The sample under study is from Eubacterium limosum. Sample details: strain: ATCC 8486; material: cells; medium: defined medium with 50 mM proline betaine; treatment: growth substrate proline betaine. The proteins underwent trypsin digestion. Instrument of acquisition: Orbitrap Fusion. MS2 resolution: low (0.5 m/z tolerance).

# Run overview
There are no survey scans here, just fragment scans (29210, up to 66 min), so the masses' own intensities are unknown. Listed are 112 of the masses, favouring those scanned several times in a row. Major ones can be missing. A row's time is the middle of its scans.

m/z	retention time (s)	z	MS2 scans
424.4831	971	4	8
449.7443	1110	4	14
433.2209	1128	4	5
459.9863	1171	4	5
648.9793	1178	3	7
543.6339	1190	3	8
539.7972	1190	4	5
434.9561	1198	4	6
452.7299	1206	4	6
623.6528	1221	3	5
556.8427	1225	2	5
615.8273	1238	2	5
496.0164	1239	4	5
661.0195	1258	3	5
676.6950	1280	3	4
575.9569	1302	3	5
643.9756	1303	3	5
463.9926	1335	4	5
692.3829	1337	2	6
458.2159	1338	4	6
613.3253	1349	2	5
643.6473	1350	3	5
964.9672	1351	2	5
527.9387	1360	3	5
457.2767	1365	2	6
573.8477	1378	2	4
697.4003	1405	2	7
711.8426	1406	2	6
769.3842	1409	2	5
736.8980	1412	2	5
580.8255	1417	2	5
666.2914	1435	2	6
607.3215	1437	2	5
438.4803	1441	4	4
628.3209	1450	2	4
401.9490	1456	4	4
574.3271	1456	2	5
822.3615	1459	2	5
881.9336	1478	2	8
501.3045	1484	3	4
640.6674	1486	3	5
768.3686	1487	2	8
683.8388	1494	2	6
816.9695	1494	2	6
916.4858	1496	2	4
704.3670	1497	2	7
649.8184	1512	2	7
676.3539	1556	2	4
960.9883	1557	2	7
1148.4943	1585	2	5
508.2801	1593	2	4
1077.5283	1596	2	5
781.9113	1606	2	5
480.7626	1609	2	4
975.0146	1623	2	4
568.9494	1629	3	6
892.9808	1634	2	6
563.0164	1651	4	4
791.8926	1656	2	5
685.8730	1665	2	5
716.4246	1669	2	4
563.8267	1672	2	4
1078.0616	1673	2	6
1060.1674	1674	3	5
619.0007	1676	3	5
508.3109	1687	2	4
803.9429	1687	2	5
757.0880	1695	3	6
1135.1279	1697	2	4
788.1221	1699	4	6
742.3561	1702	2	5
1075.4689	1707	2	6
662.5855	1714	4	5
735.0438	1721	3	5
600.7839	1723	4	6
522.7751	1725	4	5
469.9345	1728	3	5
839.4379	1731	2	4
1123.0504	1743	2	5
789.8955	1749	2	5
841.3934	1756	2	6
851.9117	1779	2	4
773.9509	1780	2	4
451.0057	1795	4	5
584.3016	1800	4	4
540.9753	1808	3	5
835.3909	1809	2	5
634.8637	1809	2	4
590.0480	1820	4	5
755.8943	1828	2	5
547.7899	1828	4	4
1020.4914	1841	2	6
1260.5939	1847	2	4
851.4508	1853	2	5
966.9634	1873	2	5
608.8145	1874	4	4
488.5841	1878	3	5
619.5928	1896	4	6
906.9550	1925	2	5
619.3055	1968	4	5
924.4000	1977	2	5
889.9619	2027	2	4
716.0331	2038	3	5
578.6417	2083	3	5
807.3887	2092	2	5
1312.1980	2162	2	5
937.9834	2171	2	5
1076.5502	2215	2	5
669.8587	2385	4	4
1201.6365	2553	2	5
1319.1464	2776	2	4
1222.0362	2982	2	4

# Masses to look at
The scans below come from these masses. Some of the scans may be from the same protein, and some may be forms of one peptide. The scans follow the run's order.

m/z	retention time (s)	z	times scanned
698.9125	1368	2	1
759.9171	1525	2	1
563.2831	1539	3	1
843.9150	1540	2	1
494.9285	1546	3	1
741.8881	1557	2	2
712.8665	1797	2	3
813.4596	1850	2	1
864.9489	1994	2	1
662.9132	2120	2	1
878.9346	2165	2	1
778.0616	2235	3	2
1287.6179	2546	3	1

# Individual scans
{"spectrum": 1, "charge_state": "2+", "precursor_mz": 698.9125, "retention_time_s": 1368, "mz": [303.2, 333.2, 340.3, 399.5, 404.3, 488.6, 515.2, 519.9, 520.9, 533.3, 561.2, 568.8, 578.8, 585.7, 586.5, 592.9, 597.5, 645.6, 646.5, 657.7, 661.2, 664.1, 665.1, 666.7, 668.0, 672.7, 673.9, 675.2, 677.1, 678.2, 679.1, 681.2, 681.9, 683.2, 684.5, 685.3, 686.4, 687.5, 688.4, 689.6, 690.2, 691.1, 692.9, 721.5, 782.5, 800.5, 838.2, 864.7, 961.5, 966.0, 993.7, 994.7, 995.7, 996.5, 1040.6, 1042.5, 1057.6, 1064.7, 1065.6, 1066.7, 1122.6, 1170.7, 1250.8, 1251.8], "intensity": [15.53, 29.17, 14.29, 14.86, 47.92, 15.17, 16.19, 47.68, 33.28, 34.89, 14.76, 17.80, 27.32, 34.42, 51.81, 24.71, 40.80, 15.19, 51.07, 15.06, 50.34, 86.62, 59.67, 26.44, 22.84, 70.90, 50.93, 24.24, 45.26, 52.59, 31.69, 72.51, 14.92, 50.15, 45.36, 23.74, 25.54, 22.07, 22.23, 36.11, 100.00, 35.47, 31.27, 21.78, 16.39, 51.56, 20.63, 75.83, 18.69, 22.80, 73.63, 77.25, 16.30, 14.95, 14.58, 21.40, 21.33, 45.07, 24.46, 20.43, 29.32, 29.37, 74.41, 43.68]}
Top hit: LILTRPAVEAGEK - firm
Source protein: PhoH-like protein (PTZ04_12730, A0ABT5UQA4)
Fragment assignments: {"333.2": "y3", "340.3": "b3", "404.3": "y4", "515.2": "y5-H2O", "533.3": "y5", "597.5": "b5", "686.4": "y7-NH3", "690.2": "p-H2O^2", "782.5": "y8-H2O", "800.5": "y8", "864.7": "b8", "993.7": "b9", "1040.6": "y10-NH3", "1057.6": "y10", "1064.7": "b10", "1065.6": "b10 iso1", "1170.7": "y11", "1250.8": "b12", "1251.8": "b12 iso1"}

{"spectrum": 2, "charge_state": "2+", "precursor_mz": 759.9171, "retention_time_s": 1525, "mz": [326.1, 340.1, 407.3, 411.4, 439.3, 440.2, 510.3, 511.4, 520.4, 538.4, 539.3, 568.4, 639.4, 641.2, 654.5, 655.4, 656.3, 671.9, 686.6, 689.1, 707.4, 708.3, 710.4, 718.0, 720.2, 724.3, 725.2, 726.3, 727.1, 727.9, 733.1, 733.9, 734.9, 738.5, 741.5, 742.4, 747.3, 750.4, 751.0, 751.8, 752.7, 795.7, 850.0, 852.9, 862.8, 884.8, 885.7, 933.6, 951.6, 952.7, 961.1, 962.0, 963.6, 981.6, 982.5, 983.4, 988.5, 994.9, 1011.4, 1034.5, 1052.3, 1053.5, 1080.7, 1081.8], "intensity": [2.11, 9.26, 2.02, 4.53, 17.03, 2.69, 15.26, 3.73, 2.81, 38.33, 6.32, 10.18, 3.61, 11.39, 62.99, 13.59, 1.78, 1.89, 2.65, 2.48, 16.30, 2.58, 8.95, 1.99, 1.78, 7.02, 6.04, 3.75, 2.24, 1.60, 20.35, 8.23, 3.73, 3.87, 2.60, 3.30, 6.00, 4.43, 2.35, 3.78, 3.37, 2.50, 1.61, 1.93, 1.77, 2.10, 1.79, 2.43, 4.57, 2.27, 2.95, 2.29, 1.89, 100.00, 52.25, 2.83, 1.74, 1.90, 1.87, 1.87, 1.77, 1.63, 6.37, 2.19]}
Top hit: VPELVPSASAPGAPAR - firm
Source protein: GTP 3',8-cyclase (moaA, A0AAC9QUP3)
Fragment assignments: {"411.4": "a4", "439.3": "b4", "440.2": "b4 iso1", "510.3": "a5", "520.4": "b5-H2O", "538.4": "b5", "539.3": "b5 iso1", "568.4": "y6", "639.4": "y7", "710.4": "y15^2", "751.0": "p-H2O^2", "933.6": "b10-H2O", "951.6": "b10", "952.7": "b10 iso1", "981.6": "y11", "982.5": "y11 iso1", "1080.7": "y12", "1081.8": "y12 iso1"}

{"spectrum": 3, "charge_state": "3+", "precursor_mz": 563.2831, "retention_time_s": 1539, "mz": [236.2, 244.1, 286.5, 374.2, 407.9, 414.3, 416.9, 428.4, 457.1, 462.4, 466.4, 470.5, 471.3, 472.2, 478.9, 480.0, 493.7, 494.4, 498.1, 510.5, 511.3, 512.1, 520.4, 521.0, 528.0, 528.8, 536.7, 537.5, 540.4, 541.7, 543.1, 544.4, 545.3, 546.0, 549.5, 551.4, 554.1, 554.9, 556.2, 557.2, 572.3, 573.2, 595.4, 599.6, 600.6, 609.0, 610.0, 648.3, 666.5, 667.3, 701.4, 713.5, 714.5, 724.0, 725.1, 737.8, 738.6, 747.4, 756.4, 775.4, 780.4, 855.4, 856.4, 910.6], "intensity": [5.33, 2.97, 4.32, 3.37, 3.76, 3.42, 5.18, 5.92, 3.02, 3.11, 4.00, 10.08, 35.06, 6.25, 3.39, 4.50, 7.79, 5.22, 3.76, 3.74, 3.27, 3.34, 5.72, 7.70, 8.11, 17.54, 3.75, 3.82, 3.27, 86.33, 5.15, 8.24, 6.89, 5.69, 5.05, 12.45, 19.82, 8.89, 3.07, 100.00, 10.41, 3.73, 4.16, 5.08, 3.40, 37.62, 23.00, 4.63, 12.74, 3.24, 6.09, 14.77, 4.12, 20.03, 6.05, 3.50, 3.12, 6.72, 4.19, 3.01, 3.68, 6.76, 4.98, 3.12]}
Top hit: DQYHVIVMETPAQR with an M+1 precursor - firm
Source protein: AraC family transcriptional regulator (B2M23_09335, A0AAC9QTS6)
Fragment assignments: {"244.1": "b2", "374.2": "y3", "416.9": "y7^2", "466.4": "y8^2", "471.3": "y4", "472.2": "y4 iso1", "544.4": "b4", "557.2": "p-H2O^3", "572.3": "y5", "573.2": "y5 iso1", "609.0": "b10^2", "701.4": "y6", "713.5": "y12-H2O^2", "756.4": "b6", "855.4": "b7"}

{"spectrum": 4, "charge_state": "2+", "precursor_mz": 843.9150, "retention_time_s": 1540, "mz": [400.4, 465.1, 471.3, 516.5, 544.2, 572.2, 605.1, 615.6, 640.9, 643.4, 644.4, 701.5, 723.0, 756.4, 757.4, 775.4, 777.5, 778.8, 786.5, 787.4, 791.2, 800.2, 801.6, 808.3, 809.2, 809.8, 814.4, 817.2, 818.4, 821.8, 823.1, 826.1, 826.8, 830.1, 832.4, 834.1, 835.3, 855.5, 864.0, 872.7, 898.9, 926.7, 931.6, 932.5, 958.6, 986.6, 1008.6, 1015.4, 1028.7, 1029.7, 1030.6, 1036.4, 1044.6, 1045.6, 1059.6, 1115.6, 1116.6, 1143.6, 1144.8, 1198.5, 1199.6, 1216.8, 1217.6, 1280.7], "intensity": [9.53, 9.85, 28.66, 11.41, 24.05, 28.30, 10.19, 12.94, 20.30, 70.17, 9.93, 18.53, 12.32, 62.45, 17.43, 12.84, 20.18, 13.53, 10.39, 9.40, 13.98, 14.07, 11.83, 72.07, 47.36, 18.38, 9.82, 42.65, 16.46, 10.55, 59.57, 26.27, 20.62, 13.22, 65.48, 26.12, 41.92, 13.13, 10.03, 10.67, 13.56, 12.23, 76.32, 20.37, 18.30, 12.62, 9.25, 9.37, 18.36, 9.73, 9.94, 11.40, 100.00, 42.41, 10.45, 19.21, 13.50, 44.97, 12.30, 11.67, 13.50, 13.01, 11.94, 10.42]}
Top hit: DQYHVIVMETPAQR - firm
Source protein: AraC family transcriptional regulator (B2M23_09335, A0AAC9QTS6)
Fragment assignments: {"471.3": "y4", "544.2": "b4", "572.2": "y5 or y10^2", "640.9": "y11^2", "643.4": "b5", "644.4": "b5 iso1", "701.5": "y6", "756.4": "b6", "757.4": "b6 iso1", "786.5": "y13^2", "814.4": "y7-H2O", "832.4": "y7", "835.3": "p-H2O^2", "855.5": "b7", "931.6": "y8", "932.5": "y8 iso1", "986.6": "b8", "1044.6": "y9", "1045.6": "y9 iso1", "1115.6": "b9", "1116.6": "b9 iso1", "1143.6": "y10", "1144.8": "y10 iso1", "1199.6": "b10-NH3", "1280.7": "y11"}

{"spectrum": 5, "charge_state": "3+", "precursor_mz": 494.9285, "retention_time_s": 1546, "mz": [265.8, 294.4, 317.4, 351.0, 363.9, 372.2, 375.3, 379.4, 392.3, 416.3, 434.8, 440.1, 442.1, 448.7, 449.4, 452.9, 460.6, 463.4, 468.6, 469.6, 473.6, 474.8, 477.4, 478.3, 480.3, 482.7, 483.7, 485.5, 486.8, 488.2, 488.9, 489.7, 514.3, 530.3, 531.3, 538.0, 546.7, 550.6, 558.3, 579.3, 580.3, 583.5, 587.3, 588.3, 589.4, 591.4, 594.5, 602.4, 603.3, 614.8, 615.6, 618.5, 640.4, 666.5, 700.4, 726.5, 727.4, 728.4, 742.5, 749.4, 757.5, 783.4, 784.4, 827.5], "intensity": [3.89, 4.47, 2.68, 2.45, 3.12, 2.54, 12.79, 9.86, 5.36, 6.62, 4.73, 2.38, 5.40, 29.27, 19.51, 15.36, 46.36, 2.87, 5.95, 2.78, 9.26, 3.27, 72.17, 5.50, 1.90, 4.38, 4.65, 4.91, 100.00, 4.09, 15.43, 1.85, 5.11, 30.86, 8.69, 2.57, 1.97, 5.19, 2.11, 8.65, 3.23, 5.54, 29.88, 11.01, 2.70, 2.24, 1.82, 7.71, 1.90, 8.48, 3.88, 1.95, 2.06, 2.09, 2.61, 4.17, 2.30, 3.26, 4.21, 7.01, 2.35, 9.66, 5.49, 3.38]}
Top hit: HNDIVFGIGPAGTGK - firm
Source protein: PhoH-like protein (PTZ04_12730, A0ABT5UQA4)
Fragment assignments: {"379.4": "y9^2", "448.7": "b8^2", "452.9": "y10^2", "477.4": "b9^2", "480.3": "b4", "488.9": "p-H2O^3", "530.3": "y6", "531.3": "y6 iso1", "579.3": "b5", "580.3": "b5 iso1", "587.3": "y7", "588.3": "y7 iso1", "700.4": "y8", "726.5": "b6", "727.4": "b6 iso1", "757.5": "y9", "783.4": "b7", "784.4": "b7 iso1"}

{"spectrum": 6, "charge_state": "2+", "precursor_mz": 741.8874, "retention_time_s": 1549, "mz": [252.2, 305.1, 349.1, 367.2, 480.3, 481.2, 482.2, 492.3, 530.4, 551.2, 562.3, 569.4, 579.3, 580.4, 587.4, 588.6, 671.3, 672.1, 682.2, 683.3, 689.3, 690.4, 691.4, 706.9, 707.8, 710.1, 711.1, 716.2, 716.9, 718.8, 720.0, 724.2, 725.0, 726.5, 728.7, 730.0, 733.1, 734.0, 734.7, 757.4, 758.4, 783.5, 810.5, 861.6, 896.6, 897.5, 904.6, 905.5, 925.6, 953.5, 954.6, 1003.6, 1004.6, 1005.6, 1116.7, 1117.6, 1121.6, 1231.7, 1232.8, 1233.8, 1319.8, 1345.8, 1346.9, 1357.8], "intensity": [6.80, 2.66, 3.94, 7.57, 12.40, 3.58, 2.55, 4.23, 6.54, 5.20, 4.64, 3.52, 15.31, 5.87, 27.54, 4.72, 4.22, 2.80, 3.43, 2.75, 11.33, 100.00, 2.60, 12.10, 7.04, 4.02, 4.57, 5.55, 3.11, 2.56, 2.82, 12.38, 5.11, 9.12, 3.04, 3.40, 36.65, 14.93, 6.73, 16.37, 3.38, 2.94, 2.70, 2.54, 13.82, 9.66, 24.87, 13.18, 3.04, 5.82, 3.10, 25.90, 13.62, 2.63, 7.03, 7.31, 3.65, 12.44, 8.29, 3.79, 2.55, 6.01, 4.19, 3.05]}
Same neutral mass as scan 5, at another charge and at about the same time. Recurring here: that scan's b4, b5, b6, b7, y6, y7 and y9.
Top hit: HNDIVFGIGPAGTGK - firm
Source protein: PhoH-like protein (PTZ04_12730, A0ABT5UQA4)
Fragment assignments: {"252.2": "b2", "349.1": "b3-H2O", "367.2": "b3", "480.3": "b4", "481.2": "b4 iso1", "530.4": "y6", "562.3": "b5-NH3", "569.4": "y7-H2O", "579.3": "b5", "580.4": "b5 iso1", "587.4": "y7", "726.5": "b6", "733.1": "p-H2O^2", "757.4": "y9", "758.4": "y9 iso1", "783.5": "b7", "896.6": "b8", "897.5": "b8 iso1", "904.6": "y10", "905.5": "y10 iso1", "953.5": "b9", "954.6": "b9 iso1", "1003.6": "y11", "1004.6": "y11 iso1", "1116.7": "y12", "1121.6": "b11", "1231.7": "y13", "1232.8": "y13 iso1", "1345.8": "y14", "1346.9": "y14 iso1"}

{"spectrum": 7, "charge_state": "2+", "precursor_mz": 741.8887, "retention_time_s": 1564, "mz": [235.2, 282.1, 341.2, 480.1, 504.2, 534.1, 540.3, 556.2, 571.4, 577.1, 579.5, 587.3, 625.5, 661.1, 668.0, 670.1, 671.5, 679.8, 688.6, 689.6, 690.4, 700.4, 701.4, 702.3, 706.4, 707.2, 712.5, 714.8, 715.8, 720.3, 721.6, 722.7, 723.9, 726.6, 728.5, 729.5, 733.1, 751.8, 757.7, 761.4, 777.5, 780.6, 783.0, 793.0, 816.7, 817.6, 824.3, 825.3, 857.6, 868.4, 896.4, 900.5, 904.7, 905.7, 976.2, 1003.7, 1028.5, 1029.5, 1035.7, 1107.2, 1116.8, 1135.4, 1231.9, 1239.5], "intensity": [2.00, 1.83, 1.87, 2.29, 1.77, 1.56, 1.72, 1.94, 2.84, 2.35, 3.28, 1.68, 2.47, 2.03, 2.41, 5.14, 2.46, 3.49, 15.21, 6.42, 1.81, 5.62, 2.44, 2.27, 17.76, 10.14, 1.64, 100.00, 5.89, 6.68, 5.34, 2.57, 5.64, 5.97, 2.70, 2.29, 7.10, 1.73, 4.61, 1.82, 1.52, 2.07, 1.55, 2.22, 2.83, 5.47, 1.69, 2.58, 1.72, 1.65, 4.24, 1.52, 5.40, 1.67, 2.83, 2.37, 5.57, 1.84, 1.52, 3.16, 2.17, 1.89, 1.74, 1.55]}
The same neutral mass as scan 5, at another charge and at about the same time. Shared peaks include that scan's b5, b6, y8 and y9.
Top hit: HNDIVFGIGPAGTGK - good
Source protein: PhoH-like protein (PTZ04_12730, A0ABT5UQA4)
Fragment assignments: {"235.2": "b2-NH3", "579.5": "b5", "700.4": "y8", "701.4": "y8 iso1", "726.6": "b6", "733.1": "p-H2O^2", "757.7": "y9", "904.7": "y10", "905.7": "y10 iso1", "1003.7": "y11", "1116.8": "y12"}

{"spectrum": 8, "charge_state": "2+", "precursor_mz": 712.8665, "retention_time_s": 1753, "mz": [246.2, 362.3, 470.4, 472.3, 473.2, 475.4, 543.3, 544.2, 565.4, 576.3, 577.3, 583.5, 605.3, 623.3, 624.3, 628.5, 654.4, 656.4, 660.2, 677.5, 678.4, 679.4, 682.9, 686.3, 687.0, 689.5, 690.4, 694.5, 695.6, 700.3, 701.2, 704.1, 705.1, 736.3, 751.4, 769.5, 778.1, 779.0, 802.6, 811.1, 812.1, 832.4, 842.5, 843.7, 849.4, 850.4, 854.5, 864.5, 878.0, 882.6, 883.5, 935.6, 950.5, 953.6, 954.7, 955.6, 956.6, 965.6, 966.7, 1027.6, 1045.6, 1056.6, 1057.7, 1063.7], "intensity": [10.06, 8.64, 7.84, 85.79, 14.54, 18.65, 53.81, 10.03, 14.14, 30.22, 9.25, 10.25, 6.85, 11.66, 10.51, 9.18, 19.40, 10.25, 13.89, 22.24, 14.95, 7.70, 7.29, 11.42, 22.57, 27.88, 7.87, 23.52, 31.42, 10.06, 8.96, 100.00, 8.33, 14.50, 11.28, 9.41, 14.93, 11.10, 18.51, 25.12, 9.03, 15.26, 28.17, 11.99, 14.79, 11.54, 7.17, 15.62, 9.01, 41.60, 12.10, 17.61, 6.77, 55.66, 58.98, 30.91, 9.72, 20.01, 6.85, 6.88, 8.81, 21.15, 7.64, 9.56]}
Top hit: DNTEYILTLQSK - firm
Source protein: PhoH-like protein (PTZ04_12730, A0ABT5UQA4)
Fragment assignments: {"362.3": "y3", "475.4": "y4", "576.3": "y5", "577.3": "y5 iso1", "605.3": "b5-H2O", "623.3": "b5", "689.5": "y6", "690.4": "y6 iso1", "704.1": "p-H2O^2", "736.3": "b6", "802.6": "y7", "832.4": "b7-NH3", "849.4": "b7", "950.5": "b8", "965.6": "y8", "966.7": "y8 iso1", "1045.6": "b9-H2O", "1063.7": "b9"}

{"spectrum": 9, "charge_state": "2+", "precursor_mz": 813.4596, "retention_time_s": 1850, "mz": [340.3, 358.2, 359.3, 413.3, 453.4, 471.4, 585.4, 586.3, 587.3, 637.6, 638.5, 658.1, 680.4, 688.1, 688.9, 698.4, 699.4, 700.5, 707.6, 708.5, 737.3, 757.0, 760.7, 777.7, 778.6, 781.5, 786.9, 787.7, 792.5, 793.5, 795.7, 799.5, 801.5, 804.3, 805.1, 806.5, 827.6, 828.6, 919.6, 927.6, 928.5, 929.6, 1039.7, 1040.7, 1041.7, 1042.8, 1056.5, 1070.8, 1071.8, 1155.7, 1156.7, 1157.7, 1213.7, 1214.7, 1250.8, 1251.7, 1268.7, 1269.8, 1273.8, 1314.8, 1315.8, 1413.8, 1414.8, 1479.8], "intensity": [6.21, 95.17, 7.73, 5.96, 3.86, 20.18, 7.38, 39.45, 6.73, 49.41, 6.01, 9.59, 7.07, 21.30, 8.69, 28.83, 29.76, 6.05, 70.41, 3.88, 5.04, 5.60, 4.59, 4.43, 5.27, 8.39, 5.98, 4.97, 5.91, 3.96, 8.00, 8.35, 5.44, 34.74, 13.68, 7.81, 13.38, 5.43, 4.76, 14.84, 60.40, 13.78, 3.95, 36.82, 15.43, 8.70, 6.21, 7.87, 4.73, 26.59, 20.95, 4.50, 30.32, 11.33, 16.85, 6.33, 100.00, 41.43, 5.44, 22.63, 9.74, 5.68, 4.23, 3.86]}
Top hit: IVVTGDITQIDLPGGK - firm
Source protein: PhoH-like protein (PTZ04_12730, A0ABT5UQA4)
Fragment assignments: {"340.3": "y4-H2O", "358.2": "y4", "359.3": "y4 iso1", "413.3": "b4", "471.4": "y5", "585.4": "b6", "586.3": "y6", "587.3": "y6 iso1", "658.1": "y13^2", "680.4": "b7-H2O", "698.4": "b7", "699.4": "y7", "700.5": "y7 iso1", "707.6": "y14^2", "757.0": "y15^2", "781.5": "b8-H2O", "799.5": "b8", "804.3": "p-H2O^2", "827.6": "y8", "828.6": "y8 iso1", "927.6": "b9", "928.5": "y9", "929.6": "y9 iso1", "1040.7": "b10", "1155.7": "b11", "1156.7": "y11", "1157.7": "y11 iso1", "1213.7": "y12", "1214.7": "y12 iso1", "1250.8": "b12-H2O", "1268.7": "b12", "1269.8": "b12 iso1", "1314.8": "y13", "1315.8": "y13 iso1", "1413.8": "y14", "1414.8": "y14 iso1", "1479.8": "b15"}

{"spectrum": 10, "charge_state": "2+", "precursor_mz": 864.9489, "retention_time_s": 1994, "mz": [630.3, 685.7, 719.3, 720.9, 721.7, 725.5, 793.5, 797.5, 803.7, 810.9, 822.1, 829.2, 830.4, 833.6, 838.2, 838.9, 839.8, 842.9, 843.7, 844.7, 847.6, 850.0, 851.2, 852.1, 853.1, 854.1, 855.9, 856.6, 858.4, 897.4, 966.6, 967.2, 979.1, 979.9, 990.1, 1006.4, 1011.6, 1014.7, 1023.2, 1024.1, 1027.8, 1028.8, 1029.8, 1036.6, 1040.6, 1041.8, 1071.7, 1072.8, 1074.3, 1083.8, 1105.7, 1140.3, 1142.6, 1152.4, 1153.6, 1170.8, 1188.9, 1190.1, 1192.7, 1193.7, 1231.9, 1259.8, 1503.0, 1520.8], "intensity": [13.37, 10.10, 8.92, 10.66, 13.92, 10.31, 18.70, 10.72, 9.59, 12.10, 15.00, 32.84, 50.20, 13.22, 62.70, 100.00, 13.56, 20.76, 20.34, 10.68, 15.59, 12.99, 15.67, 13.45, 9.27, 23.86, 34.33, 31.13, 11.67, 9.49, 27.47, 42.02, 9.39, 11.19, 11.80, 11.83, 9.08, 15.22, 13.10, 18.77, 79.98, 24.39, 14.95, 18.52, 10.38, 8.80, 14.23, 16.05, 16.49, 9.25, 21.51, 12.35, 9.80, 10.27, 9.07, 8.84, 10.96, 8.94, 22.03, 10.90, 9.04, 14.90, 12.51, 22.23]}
Top hit: HATNLSFEEIEALVR - good
Source protein: GTP 3',8-cyclase (moaA, A0AAC9QUP3)
Fragment assignments: {"829.2": "y7", "855.9": "p-H2O^2", "1105.7": "y9", "1142.6": "b10", "1192.7": "y10", "1193.7": "y10 iso1", "1520.8": "y13"}

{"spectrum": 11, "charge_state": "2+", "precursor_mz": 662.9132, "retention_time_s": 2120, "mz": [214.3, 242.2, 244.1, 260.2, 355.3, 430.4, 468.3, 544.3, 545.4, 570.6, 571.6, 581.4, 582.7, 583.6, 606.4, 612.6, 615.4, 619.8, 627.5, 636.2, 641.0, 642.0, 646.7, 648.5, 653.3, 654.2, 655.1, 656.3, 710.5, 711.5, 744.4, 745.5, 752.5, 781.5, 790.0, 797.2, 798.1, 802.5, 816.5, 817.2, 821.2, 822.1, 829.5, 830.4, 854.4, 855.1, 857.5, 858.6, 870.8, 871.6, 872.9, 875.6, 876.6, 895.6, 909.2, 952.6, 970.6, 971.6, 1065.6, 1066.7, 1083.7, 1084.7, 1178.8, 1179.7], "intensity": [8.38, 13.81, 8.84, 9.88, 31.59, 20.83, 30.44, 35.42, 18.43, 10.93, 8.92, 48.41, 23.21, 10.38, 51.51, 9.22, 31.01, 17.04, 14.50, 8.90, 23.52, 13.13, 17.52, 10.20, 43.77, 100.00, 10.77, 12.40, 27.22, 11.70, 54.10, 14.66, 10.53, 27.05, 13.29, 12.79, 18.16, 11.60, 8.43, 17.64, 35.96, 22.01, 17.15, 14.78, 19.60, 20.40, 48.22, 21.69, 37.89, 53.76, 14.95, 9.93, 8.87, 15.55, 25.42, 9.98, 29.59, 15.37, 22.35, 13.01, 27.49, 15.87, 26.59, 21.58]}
Top hit: unidentified

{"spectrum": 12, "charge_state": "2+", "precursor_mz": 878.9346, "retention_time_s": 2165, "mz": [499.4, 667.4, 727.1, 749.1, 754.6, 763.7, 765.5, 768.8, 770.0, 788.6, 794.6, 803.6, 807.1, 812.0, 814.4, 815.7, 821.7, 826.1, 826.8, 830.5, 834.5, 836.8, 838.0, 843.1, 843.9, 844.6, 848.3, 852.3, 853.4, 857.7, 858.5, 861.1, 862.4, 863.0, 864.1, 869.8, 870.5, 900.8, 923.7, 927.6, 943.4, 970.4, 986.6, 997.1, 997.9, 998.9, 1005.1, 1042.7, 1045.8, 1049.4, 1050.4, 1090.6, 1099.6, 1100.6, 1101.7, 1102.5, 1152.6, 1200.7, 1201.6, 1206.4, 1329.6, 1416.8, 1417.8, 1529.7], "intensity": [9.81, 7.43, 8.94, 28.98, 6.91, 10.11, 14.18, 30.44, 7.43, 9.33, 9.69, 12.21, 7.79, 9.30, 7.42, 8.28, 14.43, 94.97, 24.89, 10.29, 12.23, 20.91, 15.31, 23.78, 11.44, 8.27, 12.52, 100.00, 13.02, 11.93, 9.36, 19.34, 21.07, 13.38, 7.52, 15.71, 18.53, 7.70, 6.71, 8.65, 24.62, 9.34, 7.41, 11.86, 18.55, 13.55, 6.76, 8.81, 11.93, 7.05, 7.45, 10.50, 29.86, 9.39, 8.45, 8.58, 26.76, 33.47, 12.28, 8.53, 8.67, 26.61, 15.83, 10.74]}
Top hit: INISETGDLFDELYK - firm
Source protein: AraC family transcriptional regulator (B2M23_09335, A0AAC9QTS6)
Fragment assignments: {"667.4": "y5", "765.5": "y13^2", "814.4": "y6", "830.5": "b8", "927.6": "y7", "943.4": "b9", "1042.7": "y8", "1090.6": "b10", "1099.6": "y9", "1100.6": "y9 iso1", "1200.7": "y10", "1201.6": "y10 iso1", "1329.6": "y11", "1416.8": "y12", "1417.8": "y12 iso1", "1529.7": "y13"}

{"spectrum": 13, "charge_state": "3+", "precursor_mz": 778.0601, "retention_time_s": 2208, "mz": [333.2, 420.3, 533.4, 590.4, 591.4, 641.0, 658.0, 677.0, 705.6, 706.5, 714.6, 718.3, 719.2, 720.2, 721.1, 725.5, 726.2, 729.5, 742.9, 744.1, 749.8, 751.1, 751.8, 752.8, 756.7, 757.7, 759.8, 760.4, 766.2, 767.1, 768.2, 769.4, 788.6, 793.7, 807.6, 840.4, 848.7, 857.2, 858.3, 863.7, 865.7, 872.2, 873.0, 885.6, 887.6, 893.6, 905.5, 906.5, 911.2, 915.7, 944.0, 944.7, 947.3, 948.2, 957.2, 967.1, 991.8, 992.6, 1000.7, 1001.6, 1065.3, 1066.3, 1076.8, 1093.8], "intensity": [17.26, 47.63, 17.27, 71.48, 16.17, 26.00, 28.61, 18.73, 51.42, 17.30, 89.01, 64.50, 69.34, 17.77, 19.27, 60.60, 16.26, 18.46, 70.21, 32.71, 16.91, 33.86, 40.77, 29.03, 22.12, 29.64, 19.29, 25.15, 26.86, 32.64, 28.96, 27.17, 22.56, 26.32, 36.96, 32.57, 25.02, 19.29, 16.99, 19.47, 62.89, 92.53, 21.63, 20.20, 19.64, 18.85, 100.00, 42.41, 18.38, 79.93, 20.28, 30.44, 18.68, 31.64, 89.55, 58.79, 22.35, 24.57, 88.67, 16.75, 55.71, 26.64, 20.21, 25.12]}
Top hit: AKEEINAQSLETLWEGLSEGK - firm
Source protein: DUF3887 domain-containing protein (B2M23_10145, A0AAC9W3G8)
Fragment assignments: {"333.2": "y3", "420.3": "y4", "533.4": "y5", "590.4": "y6", "591.4": "y6 iso1", "658.0": "b12^2", "714.6": "b13^2", "719.2": "y7", "720.2": "y7 iso1", "807.6": "b14^2", "872.2": "b15^2", "905.5": "y8", "906.5": "y8 iso1", "957.2": "b17^2", "1000.7": "b18^2", "1065.3": "b19^2", "1093.8": "b20^2"}

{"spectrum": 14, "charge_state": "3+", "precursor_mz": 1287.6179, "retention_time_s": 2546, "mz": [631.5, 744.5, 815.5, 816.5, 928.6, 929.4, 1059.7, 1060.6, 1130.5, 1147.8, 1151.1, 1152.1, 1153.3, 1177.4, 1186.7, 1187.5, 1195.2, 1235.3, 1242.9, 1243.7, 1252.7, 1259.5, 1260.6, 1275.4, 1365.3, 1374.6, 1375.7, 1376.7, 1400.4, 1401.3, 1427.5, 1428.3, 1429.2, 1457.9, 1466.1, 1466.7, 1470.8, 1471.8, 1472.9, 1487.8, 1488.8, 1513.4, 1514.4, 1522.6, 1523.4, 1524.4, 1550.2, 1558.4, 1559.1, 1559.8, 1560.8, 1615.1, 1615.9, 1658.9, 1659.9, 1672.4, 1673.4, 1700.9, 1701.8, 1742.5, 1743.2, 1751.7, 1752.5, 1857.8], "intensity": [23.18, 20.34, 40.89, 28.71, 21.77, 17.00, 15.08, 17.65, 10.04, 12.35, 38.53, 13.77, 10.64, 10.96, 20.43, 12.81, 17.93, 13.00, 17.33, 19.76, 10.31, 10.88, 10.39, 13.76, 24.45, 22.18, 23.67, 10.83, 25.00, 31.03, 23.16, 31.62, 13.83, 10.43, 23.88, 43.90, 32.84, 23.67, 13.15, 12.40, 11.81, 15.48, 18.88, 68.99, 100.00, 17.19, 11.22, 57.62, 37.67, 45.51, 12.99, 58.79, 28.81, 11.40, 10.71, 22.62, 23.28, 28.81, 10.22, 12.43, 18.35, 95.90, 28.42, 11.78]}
Top hit: unknown

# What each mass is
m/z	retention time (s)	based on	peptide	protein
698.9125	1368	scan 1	LILTRPAVEAGEK	PhoH-like protein (A0ABT5UQA4)
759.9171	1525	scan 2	VPELVPSASAPGAPAR	moaA
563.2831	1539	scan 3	DQYHVIVMETPAQR with an M+1 precursor	AraC family transcriptional regulator (A0AAC9QTS6)
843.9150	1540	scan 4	DQYHVIVMETPAQR	AraC family transcriptional regulator (A0AAC9QTS6)
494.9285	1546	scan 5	HNDIVFGIGPAGTGK	PhoH-like protein (A0ABT5UQA4)
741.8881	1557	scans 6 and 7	HNDIVFGIGPAGTGK	PhoH-like protein (A0ABT5UQA4)
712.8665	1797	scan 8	DNTEYILTLQSK	PhoH-like protein (A0ABT5UQA4)
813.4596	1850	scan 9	IVVTGDITQIDLPGGK	PhoH-like protein (A0ABT5UQA4)
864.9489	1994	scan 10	HATNLSFEEIEALVR	moaA
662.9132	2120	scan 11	not assigned	-
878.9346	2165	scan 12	INISETGDLFDELYK	AraC family transcriptional regulator (A0AAC9QTS6)
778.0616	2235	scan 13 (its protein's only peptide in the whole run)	AKEEINAQSLETLWEGLSEGK	DUF3887 domain-containing protein (A0AAC9W3G8) (rests on one peptide)
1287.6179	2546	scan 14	not assigned	-

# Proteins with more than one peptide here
- Scans 1, 5, 6, 7, 8 and 9: 4 peptides of PhoH-like protein (PTZ04_12730, A0ABT5UQA4). These scans cover residues 77-88, 127-141, 161-173 and 258-273 of its 333 residues.
- Scans 2 and 10: 2 peptides of GTP 3',8-cyclase (moaA, A0AAC9QUP3). These scans cover residues 38-52 and 212-227 of its 318 residues.
- Scans 3, 4 and 12: 2 peptides of AraC family transcriptional regulator (B2M23_09335, A0AAC9QTS6). These scans cover residues 115-128 and 136-150 of its 264 residues.